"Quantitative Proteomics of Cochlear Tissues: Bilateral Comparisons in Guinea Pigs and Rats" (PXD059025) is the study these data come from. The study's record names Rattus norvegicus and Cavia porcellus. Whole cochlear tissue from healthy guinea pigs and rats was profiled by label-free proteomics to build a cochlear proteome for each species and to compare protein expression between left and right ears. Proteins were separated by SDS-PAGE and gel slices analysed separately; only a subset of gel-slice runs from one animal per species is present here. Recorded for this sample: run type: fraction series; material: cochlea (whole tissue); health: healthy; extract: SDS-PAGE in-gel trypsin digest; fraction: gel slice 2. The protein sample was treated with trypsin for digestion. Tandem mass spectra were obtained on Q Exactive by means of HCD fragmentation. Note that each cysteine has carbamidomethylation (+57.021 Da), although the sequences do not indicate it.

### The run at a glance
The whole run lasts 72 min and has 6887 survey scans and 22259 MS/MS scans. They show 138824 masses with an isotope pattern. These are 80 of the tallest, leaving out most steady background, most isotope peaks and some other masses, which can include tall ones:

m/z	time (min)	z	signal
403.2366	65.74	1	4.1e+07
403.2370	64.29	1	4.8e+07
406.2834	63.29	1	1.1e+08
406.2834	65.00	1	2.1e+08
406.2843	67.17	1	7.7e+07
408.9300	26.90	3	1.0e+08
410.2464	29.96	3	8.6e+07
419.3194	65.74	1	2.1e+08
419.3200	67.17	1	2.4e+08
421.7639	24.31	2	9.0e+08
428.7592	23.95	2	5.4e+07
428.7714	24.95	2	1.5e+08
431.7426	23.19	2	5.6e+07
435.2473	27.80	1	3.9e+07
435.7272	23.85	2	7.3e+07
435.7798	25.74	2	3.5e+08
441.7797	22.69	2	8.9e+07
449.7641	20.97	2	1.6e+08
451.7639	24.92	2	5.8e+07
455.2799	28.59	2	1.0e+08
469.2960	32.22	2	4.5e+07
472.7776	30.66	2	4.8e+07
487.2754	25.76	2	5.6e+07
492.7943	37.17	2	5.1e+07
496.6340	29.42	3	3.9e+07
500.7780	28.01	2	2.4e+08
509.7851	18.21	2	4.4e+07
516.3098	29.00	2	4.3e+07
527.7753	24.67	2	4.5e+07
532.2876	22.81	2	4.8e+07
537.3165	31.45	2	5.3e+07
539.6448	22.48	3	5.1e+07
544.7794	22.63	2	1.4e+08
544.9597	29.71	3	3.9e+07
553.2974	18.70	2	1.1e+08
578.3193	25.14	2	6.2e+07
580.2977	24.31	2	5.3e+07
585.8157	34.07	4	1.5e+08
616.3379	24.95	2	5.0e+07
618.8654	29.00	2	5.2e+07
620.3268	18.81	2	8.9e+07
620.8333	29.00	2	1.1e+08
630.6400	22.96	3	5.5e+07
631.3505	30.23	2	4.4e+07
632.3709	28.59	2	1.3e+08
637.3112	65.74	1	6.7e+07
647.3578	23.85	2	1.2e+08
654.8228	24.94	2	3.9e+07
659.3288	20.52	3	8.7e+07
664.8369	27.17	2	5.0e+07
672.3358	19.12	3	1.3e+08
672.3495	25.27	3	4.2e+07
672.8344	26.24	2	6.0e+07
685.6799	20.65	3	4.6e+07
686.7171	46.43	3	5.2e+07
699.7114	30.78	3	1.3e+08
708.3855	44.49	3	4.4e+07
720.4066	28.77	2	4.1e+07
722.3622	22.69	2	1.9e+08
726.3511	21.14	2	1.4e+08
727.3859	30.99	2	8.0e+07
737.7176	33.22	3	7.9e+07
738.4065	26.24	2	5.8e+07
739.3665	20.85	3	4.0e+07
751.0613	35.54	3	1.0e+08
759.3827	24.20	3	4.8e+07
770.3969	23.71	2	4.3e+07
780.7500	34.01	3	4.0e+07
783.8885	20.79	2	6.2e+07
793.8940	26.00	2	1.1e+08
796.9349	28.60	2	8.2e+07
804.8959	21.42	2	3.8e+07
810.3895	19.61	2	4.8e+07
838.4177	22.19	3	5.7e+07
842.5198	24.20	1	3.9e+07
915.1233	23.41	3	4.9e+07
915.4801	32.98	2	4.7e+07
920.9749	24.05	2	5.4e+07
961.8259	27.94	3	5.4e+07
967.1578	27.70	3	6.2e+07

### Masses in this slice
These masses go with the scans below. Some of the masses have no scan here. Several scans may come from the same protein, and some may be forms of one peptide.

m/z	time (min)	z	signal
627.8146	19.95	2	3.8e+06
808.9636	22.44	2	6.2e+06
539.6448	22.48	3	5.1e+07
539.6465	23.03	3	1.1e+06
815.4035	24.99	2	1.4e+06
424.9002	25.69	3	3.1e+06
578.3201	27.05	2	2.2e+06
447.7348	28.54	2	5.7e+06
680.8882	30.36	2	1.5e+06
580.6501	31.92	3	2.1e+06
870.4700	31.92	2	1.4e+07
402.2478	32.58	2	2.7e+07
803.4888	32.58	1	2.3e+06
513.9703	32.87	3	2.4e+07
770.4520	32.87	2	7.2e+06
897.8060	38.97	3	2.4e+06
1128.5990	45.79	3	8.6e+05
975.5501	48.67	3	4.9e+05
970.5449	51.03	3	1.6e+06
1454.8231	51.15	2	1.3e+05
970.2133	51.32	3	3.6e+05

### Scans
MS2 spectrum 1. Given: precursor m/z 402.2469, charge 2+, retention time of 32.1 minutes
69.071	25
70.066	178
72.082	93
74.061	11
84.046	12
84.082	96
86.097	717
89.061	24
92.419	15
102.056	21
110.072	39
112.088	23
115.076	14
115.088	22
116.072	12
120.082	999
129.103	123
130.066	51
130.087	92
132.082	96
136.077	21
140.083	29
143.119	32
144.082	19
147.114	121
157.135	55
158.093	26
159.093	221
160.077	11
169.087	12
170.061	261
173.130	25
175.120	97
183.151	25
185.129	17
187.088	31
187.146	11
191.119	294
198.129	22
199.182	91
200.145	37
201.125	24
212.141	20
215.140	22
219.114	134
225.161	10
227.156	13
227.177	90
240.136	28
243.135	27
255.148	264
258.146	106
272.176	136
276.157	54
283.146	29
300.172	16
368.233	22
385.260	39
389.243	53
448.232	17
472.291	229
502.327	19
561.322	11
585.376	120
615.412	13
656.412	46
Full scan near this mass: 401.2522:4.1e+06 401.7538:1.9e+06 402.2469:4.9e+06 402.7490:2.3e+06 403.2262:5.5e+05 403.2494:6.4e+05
Peak annotations: 70.066 [imm(P)] | 86.097 [imm(L/I)] | 112.088 [imm(R-NH3)] | 120.082 [imm(F)] | 157.135 [int AI-CO] | 158.093 [y1-NH3] | 173.130 [int IS-CO] | 175.120 [y1] | 185.129 [int AI] | 191.119 [a2] | 201.125 [int IS] | 219.114 [b2] | 255.148 [y2-NH3] | 272.176 [y2] | 368.233 [y3-NH3] | 385.260 [y3] | 472.291 [y4] | 585.376 [y5] | 656.412 [y6]
ID: FAISLPR
Est. probability: 0.99
Protein: Periaxin (Prx, Q63425) (or a close relative)

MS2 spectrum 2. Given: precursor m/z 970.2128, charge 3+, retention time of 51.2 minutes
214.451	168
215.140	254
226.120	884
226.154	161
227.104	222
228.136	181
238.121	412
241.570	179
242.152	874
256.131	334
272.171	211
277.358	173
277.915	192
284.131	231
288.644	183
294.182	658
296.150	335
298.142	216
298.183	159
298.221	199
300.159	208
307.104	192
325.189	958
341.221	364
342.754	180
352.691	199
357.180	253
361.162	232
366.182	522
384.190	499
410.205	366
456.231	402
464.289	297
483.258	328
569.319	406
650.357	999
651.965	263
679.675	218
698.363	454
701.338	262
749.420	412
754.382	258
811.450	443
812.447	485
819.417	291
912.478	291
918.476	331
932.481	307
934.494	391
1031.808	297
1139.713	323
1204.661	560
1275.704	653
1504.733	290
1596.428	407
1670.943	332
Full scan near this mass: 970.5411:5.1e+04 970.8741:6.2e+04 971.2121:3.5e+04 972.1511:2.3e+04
Peak annotations: 228.136 [int VAG] | 238.121 [int PGT-H2O] | 242.152 [b2] | 256.131 [int PGT] | 294.182 [y2] | 300.159 [int EGI] | 325.189 [int QVP] | 341.221 [b3] | 357.180 [int GEGI] | 384.190 [int PGTQ] | 456.231 [int PQVM] | 464.289 [y4] | 483.258 [int PGTQV] | 569.319 [int PQVML] | 650.357 [y6] | 698.363 [int PQVMLE] | 749.420 [y7] | 1204.661 [y12] | 1275.704 [y13]
ID: IQVPQVMLELPGTQVAGGDLLVGEGIFK
Est. probability: 0.90
Protein: Periaxin (Prx, Q63425)

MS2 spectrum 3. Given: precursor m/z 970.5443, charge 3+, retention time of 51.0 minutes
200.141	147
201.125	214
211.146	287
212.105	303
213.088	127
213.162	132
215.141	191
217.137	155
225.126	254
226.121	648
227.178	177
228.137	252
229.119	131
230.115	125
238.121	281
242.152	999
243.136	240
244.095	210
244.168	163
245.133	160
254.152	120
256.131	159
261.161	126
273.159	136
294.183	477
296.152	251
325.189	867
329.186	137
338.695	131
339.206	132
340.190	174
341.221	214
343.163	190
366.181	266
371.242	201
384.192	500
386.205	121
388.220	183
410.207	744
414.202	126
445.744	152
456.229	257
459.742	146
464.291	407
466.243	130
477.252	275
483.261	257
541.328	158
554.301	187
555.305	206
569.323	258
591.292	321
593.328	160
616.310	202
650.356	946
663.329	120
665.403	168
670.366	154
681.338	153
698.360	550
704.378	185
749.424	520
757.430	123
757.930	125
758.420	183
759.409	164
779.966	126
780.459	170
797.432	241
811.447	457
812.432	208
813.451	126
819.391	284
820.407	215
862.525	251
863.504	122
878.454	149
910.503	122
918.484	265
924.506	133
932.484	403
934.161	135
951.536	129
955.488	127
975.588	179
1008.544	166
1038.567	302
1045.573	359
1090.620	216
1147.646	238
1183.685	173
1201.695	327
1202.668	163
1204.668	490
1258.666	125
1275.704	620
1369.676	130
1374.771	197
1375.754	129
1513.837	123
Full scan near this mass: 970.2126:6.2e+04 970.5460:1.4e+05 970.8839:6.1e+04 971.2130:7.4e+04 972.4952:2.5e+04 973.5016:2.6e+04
Peak annotations: 225.126 [b2-NH3] | 228.137 [int VAG] | 238.121 [int PGT-H2O] | 242.152 [b2] | 244.095 [int GEG] | 256.131 [int PGT] | 294.183 [y2] | 325.189 [int QVP] | 329.186 [int TQV] | 340.190 [int ELP] | 341.221 [b3] | 343.163 [int GGDL] | 384.192 [int PGTQ] | 386.205 [int GTQV] | 456.229 [int PQVM] | 464.291 [y4] | 483.261 [int PGTQV] | 554.301 [int PGTQVA] | 555.305 [int PGTQVA isotope] | 593.328 [y5] | 650.356 [y6] | 665.403 [b6] | 698.360 [int PQVMLE] | 749.424 [y7] | 975.588 [y9] | 1038.567 [b9] | 1090.620 [y10] | 1147.646 [y11] | 1204.668 [y12] | 1258.666 [y13-NH3] | 1275.704 [y13] | 1374.771 [y14]
ID: IQVPQVMLELPGTQVAGGDLLVGEGIFK at M+1
Est. probability: 0.75
Alternative assignments: IQVPQVMLELPGTQ(+0.98)VAGGDLLVGEGIFK - 0.10
Protein: Periaxin (Prx, Q63425)

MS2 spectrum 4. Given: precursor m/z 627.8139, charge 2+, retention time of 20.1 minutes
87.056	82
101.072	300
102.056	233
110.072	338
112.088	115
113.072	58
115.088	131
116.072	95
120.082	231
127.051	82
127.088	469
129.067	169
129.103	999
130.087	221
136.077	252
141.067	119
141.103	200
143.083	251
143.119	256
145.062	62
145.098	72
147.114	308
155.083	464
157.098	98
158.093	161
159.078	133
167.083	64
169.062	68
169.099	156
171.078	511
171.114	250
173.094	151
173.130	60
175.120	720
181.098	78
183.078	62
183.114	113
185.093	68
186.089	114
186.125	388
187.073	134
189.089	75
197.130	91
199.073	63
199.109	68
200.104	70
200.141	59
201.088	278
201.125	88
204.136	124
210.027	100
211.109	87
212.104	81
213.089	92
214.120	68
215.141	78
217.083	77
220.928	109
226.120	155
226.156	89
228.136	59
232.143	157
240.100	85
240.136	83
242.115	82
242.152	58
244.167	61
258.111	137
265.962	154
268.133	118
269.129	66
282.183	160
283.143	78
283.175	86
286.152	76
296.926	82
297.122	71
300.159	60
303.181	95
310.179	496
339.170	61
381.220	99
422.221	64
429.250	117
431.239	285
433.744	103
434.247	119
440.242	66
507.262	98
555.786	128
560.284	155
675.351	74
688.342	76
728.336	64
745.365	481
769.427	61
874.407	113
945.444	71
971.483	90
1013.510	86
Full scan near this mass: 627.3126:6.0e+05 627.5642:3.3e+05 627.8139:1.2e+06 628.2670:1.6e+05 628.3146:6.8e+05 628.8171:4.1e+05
Peak annotations: 101.072 [imm(Q)] | 102.056 [imm(E)] | 112.088 [imm(R-NH3)] | 158.093 [y1-NH3] | 175.120 [y1] | 183.114 [a2] | 211.109 [b2] | 240.100 [int AEG-H2O] | 258.111 [int AEG] | 282.183 [a3] | 286.152 [y2-NH3] | 300.159 [int VAE] | 303.181 [y2] | 310.179 [b3] | 381.220 [b4] | 431.239 [y4] | 560.284 [y5] | 688.342 [y6] | 728.336 [y7-NH3] | 745.365 [y7] | 874.407 [y8] | 945.444 [y9]
ID: (-17.03)-QVVAEGQEGAQR
Est. probability: 0.99
Protein: Periaxin (Prx, Q63425)

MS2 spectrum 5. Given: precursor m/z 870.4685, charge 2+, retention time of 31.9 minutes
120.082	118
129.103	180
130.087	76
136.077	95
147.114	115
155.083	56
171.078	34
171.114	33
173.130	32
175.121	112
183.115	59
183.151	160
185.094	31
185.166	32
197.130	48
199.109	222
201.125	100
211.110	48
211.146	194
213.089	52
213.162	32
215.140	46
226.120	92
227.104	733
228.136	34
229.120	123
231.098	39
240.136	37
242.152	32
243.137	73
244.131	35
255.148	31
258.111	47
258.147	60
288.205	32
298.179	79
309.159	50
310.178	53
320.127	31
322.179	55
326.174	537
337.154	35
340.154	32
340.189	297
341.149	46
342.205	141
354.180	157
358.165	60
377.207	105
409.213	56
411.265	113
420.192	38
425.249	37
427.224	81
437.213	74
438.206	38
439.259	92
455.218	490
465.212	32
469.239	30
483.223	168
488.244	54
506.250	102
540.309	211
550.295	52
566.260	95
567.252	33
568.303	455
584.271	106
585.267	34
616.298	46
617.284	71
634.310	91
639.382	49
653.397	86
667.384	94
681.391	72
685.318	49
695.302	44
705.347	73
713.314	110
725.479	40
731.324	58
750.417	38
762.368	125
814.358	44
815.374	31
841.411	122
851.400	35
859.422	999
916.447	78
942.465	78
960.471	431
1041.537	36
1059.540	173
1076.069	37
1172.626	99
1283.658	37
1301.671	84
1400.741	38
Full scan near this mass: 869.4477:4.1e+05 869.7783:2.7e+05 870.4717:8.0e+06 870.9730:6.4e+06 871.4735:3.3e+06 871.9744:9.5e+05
Peak annotations: 129.103 [y1-H2O] | 130.087 [y1-NH3] | 147.114 [y1] | 155.083 [int PG] | 171.114 [int TP-CO] | 173.130 [int VT-CO] | 183.115 [int VT-H2O] | 183.151 [a2] | 185.166 [int LV-CO] | 199.109 [int TP] | 201.125 [int VT] | 211.110 [int EV-H2O] | 211.146 [b2] | 213.089 [int ET-H2O] | 213.162 [int LV] | 215.140 [int EL-CO] | 226.120 [int PGA] | 227.104 [int PE] | 229.120 [int EV] | 231.098 [int ET] | 243.137 [int EL] | 258.111 [int QE] | 258.147 [y2-H2O] | 298.179 [int VTP] | 322.179 [b3-H2O] | 326.174 [int PEV] | 340.154 [int EVE-H2O] | 340.189 [b3] | 342.205 [int VEL] | 354.180 [int PGAQ] | 358.165 [int EVE] | 377.207 [y3] | 411.265 [a4] | 439.259 [b4] | 455.218 [int PEVE] | 483.223 [int PGAQE] | 488.244 [y4-H2O] | 506.250 [y4] | 540.309 [a5] | 550.295 [b5-H2O] | 568.303 [b5] | 584.271 [int PGAQET] | 616.298 [y5-H2O] | 617.284 [y5-NH3] | 634.310 [y5] | 653.397 [a6] | 681.391 [b6] | 705.347 [y6] | 762.368 [y7] | 841.411 [y8-H2O] | 859.422 [y8] | 942.465 [y9-H2O] | 960.471 [y9] | 1041.537 [y10-H2O] | 1059.540 [y10] | 1172.626 [y11] | 1283.658 [y12-H2O] | 1301.671 [y12] | 1400.741 [y13]
ID: IPEVELVTPGAQETEK
Est. probability: 0.99
Protein: Periaxin (Prx, Q63425)

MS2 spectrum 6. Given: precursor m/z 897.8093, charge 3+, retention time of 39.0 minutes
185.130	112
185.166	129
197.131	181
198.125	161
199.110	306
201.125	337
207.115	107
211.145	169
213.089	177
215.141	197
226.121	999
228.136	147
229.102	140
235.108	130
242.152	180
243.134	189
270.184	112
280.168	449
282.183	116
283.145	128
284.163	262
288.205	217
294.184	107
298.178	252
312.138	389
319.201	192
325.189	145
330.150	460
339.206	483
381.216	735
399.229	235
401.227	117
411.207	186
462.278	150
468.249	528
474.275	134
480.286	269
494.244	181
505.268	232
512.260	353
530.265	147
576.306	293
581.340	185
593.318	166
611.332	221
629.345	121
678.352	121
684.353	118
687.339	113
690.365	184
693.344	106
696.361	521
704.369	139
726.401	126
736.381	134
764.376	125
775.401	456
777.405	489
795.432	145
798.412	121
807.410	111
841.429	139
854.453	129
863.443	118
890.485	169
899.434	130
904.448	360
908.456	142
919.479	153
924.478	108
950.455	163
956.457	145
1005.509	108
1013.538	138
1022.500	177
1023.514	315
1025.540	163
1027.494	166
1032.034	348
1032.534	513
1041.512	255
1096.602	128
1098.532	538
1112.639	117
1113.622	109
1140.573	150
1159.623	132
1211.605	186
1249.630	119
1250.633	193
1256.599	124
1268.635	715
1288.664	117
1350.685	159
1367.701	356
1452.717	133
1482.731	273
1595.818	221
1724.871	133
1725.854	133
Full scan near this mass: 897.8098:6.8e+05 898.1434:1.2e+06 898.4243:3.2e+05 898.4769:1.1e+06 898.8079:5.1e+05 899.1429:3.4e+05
Peak annotations: 201.125 [y2-NH3] | 228.136 [int GLG] | 229.102 [b2] | 270.184 [int VGL] | 280.168 [int PTV-H2O] | 298.178 [int PTV] | 312.138 [b3-H2O] | 319.201 [y3] | 325.189 [int VPQ] | 330.150 [b3] | 339.206 [int PQL] | 399.229 [int PTVT] | 411.207 [b4-H2O] | 468.249 [int PQLE] | 505.268 [y5] | 512.260 [b5-H2O] | 530.265 [b5] | 576.306 [y6] | 611.332 [b6-H2O] | 629.345 [b6] | 684.353 [y14++] | 687.339 [y7-NH3] | 696.361 [int PQLELD] | 704.369 [y7] | 726.401 [b7] | 775.401 [y8] | 798.412 [y16++] | 854.453 [b8] | 904.448 [y9] | 919.479 [y18++] | 1023.514 [y20-NH3++] | 1032.034 [y20++] | 1032.534 [y20++ isotope] | 1041.512 [y10] | 1096.602 [b10] | 1098.532 [y11] | 1211.605 [y12] | 1250.633 [y13-H2O] | 1268.635 [y13] | 1350.685 [y14-NH3] | 1367.701 [y14] | 1482.731 [y15] | 1595.818 [y16] | 1724.871 [y17]
ID: MPTVTVPQLELDVGLGHEAQAGETAK
Est. probability: 0.99
Protein: Periaxin (Prx, Q63425)

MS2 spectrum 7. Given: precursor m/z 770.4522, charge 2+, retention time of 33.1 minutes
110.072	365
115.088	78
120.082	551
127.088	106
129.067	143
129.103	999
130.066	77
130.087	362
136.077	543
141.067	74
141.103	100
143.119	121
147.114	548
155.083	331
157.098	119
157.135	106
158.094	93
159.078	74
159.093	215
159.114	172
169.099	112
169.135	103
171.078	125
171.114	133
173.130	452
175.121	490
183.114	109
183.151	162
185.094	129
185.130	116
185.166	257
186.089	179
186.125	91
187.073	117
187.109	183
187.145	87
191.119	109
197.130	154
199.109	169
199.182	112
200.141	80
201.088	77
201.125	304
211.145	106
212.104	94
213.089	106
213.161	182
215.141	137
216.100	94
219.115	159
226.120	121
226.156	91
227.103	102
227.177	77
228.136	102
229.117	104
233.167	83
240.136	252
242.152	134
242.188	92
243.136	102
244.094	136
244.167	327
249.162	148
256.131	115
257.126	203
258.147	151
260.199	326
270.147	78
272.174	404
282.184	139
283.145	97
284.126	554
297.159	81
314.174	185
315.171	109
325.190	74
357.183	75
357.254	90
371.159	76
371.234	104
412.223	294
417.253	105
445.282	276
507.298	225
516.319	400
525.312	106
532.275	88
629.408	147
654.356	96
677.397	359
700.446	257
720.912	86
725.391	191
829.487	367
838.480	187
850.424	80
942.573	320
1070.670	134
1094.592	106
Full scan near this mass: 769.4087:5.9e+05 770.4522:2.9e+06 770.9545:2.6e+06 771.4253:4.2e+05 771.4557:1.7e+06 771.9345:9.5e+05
Peak annotations: 129.103 [y1-H2O] | 130.087 [y1-NH3] | 147.114 [y1] | 159.114 [a2] | 169.099 [b2-H2O] | 187.109 [b2] | 242.152 [int IAG] | 242.188 [y2-H2O] | 257.126 [int AGQ] | 260.199 [y2] | 284.126 [int PGE] | 297.159 [int GEK-H2O] | 314.174 [int LEA] | 315.171 [int GEK] | 371.159 [int SPGE] | 371.234 [y3-NH3] | 412.223 [b8-NH3++] | 445.282 [y4] | 516.319 [y5] | 525.312 [int PGEKL] | 629.408 [y6] | 654.356 [int PGEKLE] | 677.397 [y13++] | 700.446 [y7] | 720.912 [y14++] | 829.487 [y8] | 942.573 [y9] | 1070.670 [y10]
ID: VSPGEKLEAIAGQLK
Est. probability: 0.99
Protein: Periaxin (Prx, Q63425)

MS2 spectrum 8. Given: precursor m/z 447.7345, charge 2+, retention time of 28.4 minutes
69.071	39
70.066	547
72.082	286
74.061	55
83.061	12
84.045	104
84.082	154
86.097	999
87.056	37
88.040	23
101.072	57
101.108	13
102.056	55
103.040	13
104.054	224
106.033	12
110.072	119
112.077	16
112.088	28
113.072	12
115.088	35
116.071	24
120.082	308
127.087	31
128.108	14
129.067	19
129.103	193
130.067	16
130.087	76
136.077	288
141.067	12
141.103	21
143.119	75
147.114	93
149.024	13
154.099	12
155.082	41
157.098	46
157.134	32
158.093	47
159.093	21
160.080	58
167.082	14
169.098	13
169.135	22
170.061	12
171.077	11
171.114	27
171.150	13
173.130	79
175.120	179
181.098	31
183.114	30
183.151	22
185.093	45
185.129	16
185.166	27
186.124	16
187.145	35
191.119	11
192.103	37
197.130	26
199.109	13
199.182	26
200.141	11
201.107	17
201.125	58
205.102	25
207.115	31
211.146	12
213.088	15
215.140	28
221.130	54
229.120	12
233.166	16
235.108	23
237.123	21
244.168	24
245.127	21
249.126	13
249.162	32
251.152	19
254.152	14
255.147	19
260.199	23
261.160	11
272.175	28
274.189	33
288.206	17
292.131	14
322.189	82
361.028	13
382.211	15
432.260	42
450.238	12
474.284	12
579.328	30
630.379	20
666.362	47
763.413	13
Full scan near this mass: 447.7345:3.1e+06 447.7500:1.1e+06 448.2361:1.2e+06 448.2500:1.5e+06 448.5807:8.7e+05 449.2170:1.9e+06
Peak annotations: 70.066 [imm(P)] | 86.097 [imm(L/I)] | 104.054 [imm(M)] | 112.088 [imm(R-NH3)] | 120.082 [imm(F)] | 143.119 [int GL-CO] | 157.098 [int PS-CO] | 158.093 [y1-NH3] | 167.082 [int PS-H2O] | 171.114 [int GL] | 173.130 [int LS-CO] | 175.120 [y1] | 183.114 [int LS-H2O] | 185.093 [int PS] | 201.107 [a2] | 201.125 [int LS] | 207.115 [int SF-CO] | 235.108 [int SF] | 245.127 [y2-NH3] | 292.131 [int SFG] | 382.211 [y7++] | 432.260 [y4] | 579.328 [y5] | 666.362 [y6] | 763.413 [y7]
ID: MPSFGLSR
Est. probability: 0.99
Protein: Periaxin (Prx, Q63425)

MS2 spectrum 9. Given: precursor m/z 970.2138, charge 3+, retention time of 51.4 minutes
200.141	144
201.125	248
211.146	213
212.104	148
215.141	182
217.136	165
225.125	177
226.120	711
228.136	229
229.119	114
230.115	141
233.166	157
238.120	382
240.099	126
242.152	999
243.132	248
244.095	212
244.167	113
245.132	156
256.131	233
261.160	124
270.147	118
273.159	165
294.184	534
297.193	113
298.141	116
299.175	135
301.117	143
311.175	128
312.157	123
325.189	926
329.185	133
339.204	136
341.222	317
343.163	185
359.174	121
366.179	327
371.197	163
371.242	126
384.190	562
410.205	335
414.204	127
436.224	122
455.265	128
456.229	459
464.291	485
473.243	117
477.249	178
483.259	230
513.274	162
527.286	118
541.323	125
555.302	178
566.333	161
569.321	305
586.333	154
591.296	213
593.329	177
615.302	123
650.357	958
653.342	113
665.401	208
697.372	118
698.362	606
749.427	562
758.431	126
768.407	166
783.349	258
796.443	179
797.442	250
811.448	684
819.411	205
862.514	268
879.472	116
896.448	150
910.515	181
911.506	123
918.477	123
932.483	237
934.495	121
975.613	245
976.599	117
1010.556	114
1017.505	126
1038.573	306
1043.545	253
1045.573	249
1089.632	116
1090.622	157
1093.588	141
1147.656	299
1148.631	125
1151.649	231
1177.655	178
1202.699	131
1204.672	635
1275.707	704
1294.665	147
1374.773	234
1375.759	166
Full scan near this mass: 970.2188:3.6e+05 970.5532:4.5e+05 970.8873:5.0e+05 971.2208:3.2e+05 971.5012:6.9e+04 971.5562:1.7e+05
Same precursor as scan 2 and at about the same time. Recurring here: that scan's b2, b3, y2, y4, y6, y7, y12 and y13.
Peak annotations: 225.125 [b2-NH3] | 228.136 [int VAG] | 238.120 [int PGT-H2O] | 242.152 [b2] | 244.095 [int GEG] | 256.131 [int PGT] | 294.184 [y2] | 299.175 [int QVA] | 301.117 [int AGGD] | 311.175 [int TQV-H2O] | 325.189 [int QVP] | 329.185 [int TQV] | 341.222 [b3] | 343.163 [int GGDL] | 384.190 [int PGTQ] | 456.229 [int PQVM] | 464.291 [y4] | 473.243 [int VMLE] | 483.259 [int PGTQV] | 566.333 [b5] | 593.329 [y5] | 650.357 [y6] | 665.401 [b6] | 698.362 [int PQVMLE] | 749.427 [y7] | 796.443 [b7] | 862.514 [y8] | 879.472 [y18++] | 1038.573 [b9] | 1090.622 [y10] | 1147.656 [y11] | 1151.649 [b10] | 1204.672 [y12] | 1275.707 [y13] | 1374.773 [y14]
ID: IQVPQVMLELPGTQVAGGDLLVGEGIFK
Est. probability: 0.99
Protein: Periaxin (Prx, Q63425)

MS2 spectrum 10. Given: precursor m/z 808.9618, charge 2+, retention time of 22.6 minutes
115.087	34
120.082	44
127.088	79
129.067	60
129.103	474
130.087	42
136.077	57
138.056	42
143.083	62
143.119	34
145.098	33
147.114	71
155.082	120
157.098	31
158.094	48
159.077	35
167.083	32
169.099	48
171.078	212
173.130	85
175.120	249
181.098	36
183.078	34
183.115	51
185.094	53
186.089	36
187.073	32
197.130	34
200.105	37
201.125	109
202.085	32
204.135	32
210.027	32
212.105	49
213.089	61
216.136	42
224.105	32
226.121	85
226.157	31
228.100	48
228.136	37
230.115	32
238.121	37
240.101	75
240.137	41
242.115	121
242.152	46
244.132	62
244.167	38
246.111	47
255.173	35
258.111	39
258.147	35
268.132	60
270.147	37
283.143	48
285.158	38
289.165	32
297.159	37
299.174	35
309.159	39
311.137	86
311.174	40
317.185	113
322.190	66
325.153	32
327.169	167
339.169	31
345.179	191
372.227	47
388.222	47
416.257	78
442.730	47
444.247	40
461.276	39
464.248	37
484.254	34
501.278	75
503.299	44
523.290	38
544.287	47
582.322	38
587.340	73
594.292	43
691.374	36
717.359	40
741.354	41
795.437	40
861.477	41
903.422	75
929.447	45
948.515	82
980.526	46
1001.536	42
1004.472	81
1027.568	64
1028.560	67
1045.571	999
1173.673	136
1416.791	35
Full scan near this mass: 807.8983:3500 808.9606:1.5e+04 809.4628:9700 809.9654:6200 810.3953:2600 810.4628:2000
Peak annotations: 158.094 [y1-NH3] | 173.130 [a2] | 175.120 [y1] | 183.115 [b2-H2O] | 201.125 [b2] | 224.105 [int PSG-H2O] | 226.121 [int SGV-H2O] | 228.100 [int TSG-H2O] | 240.137 [int SGL-H2O] | 242.115 [int PSG] | 244.132 [int SGV] | 246.111 [int TSG] | 258.147 [int SGL] | 270.147 [b3-H2O] | 299.174 [int GLQ] | 317.185 [a4] | 327.169 [b4-H2O] | 345.179 [b4] | 372.227 [int SGVK] | 444.247 [b5] | 464.248 [y4] | 523.290 [y10++] | 587.340 [y11++] | 691.374 [y6] | 795.437 [b9-H2O] | 861.477 [y8] | 948.515 [y9] | 1027.568 [y10-H2O] | 1028.560 [y10-NH3] | 1045.571 [y10] | 1173.673 [y11] | 1416.791 [y14]
ID: VTSGVKPSGLQVSTTR
Est. probability: 0.99
Protein: Periaxin (Prx, Q63425)

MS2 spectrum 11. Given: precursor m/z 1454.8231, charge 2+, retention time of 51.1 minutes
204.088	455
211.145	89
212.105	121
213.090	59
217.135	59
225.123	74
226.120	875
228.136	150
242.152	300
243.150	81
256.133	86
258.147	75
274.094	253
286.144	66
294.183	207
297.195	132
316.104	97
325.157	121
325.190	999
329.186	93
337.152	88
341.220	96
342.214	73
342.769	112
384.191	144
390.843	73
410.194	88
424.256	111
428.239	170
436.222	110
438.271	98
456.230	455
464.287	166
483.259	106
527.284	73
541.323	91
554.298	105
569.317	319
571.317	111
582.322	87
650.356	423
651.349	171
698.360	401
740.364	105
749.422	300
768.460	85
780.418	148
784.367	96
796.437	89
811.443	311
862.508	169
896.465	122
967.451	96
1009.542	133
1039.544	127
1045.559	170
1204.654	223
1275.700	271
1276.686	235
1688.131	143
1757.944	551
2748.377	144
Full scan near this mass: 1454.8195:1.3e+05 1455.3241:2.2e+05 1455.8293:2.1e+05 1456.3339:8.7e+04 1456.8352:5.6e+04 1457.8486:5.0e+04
The same neutral mass as scan 9, at another charge and at about the same time. The peaks in common include that scan's b7, y2, y4, y6, y7, y8, y12 and y13.
Peak annotations: 225.123 [b2-NH3] | 228.136 [int VAG] | 242.152 [b2] | 256.133 [int PGT] | 294.183 [y2] | 325.190 [int QVP] | 341.220 [b3] | 384.191 [int PGTQ] | 424.256 [int VPQV] | 438.271 [b4] | 456.230 [int PQVM] | 464.287 [y4] | 483.259 [int PGTQV] | 554.298 [int PGTQVA] | 569.317 [int PQVML] | 650.356 [y6] | 698.360 [int PQVMLE] | 749.422 [y7] | 796.437 [b7] | 862.508 [y8] | 1204.654 [y12] | 1275.700 [y13] | 1757.944 [y18]
ID: IQVPQVMLELPGTQVAGGDLLVGEGIFK
Est. probability: 0.90
Protein: Periaxin (Prx, Q63425)

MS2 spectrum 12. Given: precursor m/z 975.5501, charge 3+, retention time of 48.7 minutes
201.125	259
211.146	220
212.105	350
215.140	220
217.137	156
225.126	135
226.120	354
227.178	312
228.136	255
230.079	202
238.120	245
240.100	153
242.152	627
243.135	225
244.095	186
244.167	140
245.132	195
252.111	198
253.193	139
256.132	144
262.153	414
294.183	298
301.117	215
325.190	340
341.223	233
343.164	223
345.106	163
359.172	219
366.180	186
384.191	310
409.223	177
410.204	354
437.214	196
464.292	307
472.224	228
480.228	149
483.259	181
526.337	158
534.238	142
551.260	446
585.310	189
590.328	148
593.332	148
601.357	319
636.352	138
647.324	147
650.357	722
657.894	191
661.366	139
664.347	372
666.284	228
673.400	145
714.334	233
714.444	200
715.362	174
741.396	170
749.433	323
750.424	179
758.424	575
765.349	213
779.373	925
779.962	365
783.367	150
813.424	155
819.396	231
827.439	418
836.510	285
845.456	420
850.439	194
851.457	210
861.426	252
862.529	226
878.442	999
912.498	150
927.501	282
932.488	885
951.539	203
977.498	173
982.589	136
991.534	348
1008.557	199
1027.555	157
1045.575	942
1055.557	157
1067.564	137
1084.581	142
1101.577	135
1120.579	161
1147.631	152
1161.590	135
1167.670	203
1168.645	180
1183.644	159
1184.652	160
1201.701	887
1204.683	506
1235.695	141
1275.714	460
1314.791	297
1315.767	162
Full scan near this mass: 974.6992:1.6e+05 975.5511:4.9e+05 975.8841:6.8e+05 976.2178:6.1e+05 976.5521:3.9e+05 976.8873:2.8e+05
Relative to scan 11, this peptide measures about 16.00 Da heavier. Shared peaks include that scan's b2, b3, y2, y4, y6, y7, y8 and y13.
Peak annotations: 225.126 [b2-NH3] | 242.152 [b2] | 294.183 [y2] | 341.223 [b3] | 464.292 [y4] | 593.332 [y5] | 650.357 [y6] | 749.433 [y7] | 862.529 [y8] | 927.501 [y19-NH3++] | 991.534 [y20-H2O++] | 1147.631 [y11] | 1167.670 [b10] | 1204.683 [y12] | 1275.714 [y13]
ID: IQVPQVM(+15.99)LELPGTQVAGGDLLVGEGIFK
Est. probability: 0.90
Protein: Periaxin (Prx, Q63425)

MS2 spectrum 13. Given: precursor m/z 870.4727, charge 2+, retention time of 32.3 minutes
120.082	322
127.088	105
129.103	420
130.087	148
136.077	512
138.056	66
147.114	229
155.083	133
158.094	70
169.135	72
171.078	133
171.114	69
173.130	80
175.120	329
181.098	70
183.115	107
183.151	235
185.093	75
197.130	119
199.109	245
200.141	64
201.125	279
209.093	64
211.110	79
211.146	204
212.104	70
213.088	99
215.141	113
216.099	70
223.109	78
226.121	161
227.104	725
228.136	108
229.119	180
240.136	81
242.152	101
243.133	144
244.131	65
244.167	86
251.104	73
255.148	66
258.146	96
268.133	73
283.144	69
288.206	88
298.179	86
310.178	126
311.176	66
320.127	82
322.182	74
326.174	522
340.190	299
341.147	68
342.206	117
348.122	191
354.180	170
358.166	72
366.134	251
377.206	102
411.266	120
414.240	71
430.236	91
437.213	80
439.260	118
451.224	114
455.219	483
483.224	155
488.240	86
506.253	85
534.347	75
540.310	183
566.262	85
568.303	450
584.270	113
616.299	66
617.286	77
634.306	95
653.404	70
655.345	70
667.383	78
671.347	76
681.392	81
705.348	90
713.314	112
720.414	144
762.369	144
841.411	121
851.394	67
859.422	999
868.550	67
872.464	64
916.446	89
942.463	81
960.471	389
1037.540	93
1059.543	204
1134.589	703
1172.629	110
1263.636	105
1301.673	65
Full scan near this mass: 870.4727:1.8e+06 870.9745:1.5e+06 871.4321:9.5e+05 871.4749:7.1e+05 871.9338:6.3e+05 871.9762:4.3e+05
The same precursor as scan 5 and at about the same time. The peaks in common include that scan's y5, y6, y7, y8, y9, y10, y11 and y12.
Peak annotations: 129.103 [y1-H2O] | 130.087 [y1-NH3] | 147.114 [y1] | 183.151 [a2] | 211.146 [b2] | 226.121 [int PGA] | 258.146 [y2-H2O] | 298.179 [int VTP] | 322.182 [b3-H2O] | 326.174 [int PEV] | 340.190 [b3] | 342.206 [int VEL] | 354.180 [int PGAQ] | 358.166 [int EVE] | 377.206 [y3] | 411.266 [a4] | 439.260 [b4] | 455.219 [int PEVE] | 483.224 [int PGAQE] | 488.240 [y4-H2O] | 506.253 [y4] | 540.310 [a5] | 568.303 [b5] | 584.270 [int PGAQET] | 616.299 [y5-H2O] | 617.286 [y5-NH3] | 634.306 [y5] | 681.392 [b6] | 705.348 [y6] | 762.369 [y7] | 841.411 [y8-H2O] | 859.422 [y8] | 942.463 [y9-H2O] | 960.471 [y9] | 1059.543 [y10] | 1172.629 [y11] | 1301.673 [y12]
ID: IPEVELVTPGAQETEK
Est. probability: 0.99
Protein: Periaxin (Prx, Q63425)

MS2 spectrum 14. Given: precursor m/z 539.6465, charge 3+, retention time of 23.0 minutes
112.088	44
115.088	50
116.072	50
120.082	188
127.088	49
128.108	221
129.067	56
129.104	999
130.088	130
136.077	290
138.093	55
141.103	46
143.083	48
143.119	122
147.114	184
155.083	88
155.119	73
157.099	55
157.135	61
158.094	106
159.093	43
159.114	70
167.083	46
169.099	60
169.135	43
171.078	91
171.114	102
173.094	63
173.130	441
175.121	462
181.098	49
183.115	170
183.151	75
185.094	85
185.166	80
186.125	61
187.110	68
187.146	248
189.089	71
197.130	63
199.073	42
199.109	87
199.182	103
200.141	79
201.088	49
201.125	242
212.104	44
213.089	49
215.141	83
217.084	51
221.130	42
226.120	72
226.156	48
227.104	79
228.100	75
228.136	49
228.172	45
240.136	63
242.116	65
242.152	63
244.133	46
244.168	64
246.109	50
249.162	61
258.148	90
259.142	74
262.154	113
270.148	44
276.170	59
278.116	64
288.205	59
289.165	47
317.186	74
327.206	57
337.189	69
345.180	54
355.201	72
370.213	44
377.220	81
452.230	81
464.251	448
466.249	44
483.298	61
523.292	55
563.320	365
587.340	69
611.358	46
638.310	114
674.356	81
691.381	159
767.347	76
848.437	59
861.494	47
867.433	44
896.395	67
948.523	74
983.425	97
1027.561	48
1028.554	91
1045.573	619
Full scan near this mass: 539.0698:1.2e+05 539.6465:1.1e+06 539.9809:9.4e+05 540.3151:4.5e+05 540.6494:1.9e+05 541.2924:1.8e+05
Same neutral mass as scan 10, at another charge and at about the same time. Shared peaks include that scan's y1, y4, y6, y8, y9, y10, y10++ and y11++.
Peak annotations: 112.088 [imm(R-NH3)] | 158.094 [y1-NH3] | 173.130 [a2] | 175.121 [y1] | 183.115 [b2-H2O] | 201.125 [b2] | 226.120 [int SGV-H2O] | 228.100 [int TSG-H2O] | 240.136 [int SGL-H2O] | 242.116 [int PSG] | 244.133 [int SGV] | 246.109 [int TSG] | 258.148 [int SGL] | 259.142 [y2-NH3] | 270.148 [b3-H2O] | 276.170 [y2] | 317.186 [a4] | 337.189 [y6-H2O++] | 345.180 [b4] | 355.201 [int PSGL] | 370.213 [int KPSG] | 377.220 [y3] | 464.251 [y4] | 466.249 [y9-NH3++] | 523.292 [y10++] | 563.320 [y5] | 587.340 [y11++] | 674.356 [y6-NH3] | 691.381 [y6] | 861.494 [y8] | 948.523 [y9] | 1027.561 [y10-H2O] | 1028.554 [y10-NH3] | 1045.573 [y10]
ID: VTSGVKPSGLQVSTTR
Est. probability: 0.99
Protein: Periaxin (Prx, Q63425)

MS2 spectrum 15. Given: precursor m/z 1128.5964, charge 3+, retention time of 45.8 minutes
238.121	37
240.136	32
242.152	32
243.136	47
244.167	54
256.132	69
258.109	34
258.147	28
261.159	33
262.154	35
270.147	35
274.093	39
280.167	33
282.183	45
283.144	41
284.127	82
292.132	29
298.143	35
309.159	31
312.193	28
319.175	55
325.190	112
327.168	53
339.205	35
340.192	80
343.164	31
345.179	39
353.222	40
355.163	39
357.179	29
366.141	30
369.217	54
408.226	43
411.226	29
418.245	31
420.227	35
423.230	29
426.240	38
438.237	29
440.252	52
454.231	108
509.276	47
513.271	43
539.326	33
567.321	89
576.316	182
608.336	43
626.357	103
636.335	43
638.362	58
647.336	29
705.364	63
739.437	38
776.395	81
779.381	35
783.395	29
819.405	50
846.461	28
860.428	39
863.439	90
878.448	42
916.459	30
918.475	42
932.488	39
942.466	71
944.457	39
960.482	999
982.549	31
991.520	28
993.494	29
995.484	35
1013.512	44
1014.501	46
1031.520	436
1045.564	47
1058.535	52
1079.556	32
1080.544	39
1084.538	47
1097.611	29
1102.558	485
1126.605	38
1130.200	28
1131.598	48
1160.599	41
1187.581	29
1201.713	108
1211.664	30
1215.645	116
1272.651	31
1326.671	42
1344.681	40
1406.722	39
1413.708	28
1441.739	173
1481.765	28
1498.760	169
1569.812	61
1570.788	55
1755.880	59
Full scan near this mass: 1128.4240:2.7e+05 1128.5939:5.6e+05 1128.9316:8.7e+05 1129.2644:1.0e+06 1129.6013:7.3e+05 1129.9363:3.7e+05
Peak annotations: 240.136 [int AAP] | 243.136 [int EL] | 256.132 [b3-H2O] | 258.109 [int GEA] | 258.147 [int SLG] | 262.154 [y2] | 284.127 [int GPE] | 292.132 [int SFG] | 319.175 [y3] | 325.190 [int PQV] | 327.168 [int AAPS] | 339.205 [int LPQ] | 340.192 [int PEI] | 345.179 [int SSLG] | 353.222 [int IAAP] | 355.163 [int EAGP] | 357.179 [int QVE] | 369.217 [b4-H2O] | 411.226 [int PEIA] | 418.245 [y4] | 426.240 [b5-H2O] | 454.231 [int PQVE] | 539.326 [b6-H2O] | 567.321 [int PQVEL] | 576.316 [y6] | 626.357 [b7-H2O] | 705.364 [y7] | 739.437 [b8-H2O] | 776.395 [y8] | 863.439 [y9] | 942.466 [y10-H2O] | 960.482 [y10] | 995.484 [y21++] | 1013.512 [y11-H2O] | 1014.501 [y11-NH3] | 1031.520 [y11] | 1084.538 [y12-H2O] | 1102.558 [y12] | 1215.645 [y13] | 1326.671 [y14-H2O] | 1344.681 [y14] | 1441.739 [y15] | 1498.760 [y16] | 1569.812 [y17] | 1755.880 [y19]
ID: VSSLGISLPQVELASFGEAGPEIAAPSAEGTVGSR
Est. probability: 0.99
Protein: Periaxin (Prx, Q63425)

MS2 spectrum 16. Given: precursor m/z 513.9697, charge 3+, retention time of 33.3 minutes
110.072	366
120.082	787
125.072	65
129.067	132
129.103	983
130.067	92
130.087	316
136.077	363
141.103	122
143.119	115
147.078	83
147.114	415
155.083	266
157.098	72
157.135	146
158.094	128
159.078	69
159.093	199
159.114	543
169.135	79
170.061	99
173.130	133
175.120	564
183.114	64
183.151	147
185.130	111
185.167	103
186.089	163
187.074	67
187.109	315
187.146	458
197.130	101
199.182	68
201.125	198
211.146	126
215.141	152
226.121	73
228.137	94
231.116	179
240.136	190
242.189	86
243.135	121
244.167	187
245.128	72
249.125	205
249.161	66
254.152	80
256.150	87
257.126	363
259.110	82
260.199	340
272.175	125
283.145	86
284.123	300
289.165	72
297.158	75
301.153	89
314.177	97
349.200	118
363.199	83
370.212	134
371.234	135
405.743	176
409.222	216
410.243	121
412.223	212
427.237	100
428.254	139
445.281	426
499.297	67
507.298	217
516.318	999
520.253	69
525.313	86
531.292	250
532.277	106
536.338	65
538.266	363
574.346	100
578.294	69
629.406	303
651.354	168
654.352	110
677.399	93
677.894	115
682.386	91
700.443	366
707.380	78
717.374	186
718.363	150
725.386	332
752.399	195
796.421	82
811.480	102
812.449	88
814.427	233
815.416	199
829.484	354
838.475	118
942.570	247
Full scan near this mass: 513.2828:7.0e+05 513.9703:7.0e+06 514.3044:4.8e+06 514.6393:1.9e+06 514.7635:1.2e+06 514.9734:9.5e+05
Same neutral mass as scan 7, at another charge and at about the same time. Shared peaks include scan 7's y2, y4, y5, y6, y7, y8, y9 and y13++.
Peak annotations: 129.103 [y1-H2O] | 130.087 [y1-NH3] | 147.114 [y1] | 159.114 [a2] | 187.109 [b2] | 242.189 [y2-H2O] | 257.126 [int AGQ] | 260.199 [y2] | 370.212 [int IAGQ] | 371.234 [y3-NH3] | 412.223 [int PGEK] | 428.254 [y4-NH3] | 445.281 [y4] | 499.297 [y5-NH3] | 516.318 [y5] | 629.406 [y6] | 654.352 [int PGEKLE] | 677.399 [y13++] | 677.894 [y13++ isotope] | 700.443 [y7] | 811.480 [y8-H2O] | 829.484 [y8] | 942.570 [y9]
ID: VSPGEKLEAIAGQLK
Est. probability: 0.99
Protein: Periaxin (Prx, Q63425)

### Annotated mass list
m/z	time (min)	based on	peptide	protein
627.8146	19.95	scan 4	(-17.03)-QVVAEGQEGAQR	Prx
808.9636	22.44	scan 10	VTSGVKPSGLQVSTTR	Prx
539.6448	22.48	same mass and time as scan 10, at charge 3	VTSGVKPSGLQVSTTR	Prx
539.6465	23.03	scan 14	VTSGVKPSGLQVSTTR	Prx
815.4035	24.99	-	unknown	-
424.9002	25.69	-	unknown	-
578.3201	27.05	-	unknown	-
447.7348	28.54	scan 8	MPSFGLSR	Prx
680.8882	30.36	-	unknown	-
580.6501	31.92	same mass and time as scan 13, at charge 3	IPEVELVTPGAQETEK	Prx
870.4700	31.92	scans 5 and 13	IPEVELVTPGAQETEK	Prx
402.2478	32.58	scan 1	FAISLPR	Prx (or a close relative)
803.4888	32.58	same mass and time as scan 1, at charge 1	FAISLPR	Prx (or a close relative)
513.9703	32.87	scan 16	VSPGEKLEAIAGQLK	Prx
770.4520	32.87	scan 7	VSPGEKLEAIAGQLK	Prx
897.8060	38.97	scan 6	MPTVTVPQLELDVGLGHEAQAGETAK	Prx
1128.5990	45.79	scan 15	VSSLGISLPQVELASFGEAGPEIAAPSAEGTVGSR	Prx
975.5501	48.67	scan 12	IQVPQVM(+15.99)LELPGTQVAGGDLLVGEGIFK	Prx
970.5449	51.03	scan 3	IQVPQVMLELPGTQVAGGDLLVGEGIFK at M+1 (modification uncertain)	Prx
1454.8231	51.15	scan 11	IQVPQVMLELPGTQVAGGDLLVGEGIFK	Prx
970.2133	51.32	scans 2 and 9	IQVPQVMLELPGTQVAGGDLLVGEGIFK	Prx

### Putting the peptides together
- Scans 1, 2, 3, 4, 5, 6, 7, 8, 9, 10, 11, 12, 13, 14, 15 and 16: 9 peptides of Periaxin (Prx, Q63425). These scans cover residues 900-906, 1001-1008 and 1019-1166 of its 1383 residues. 1 of the peptides could also come from a close relative.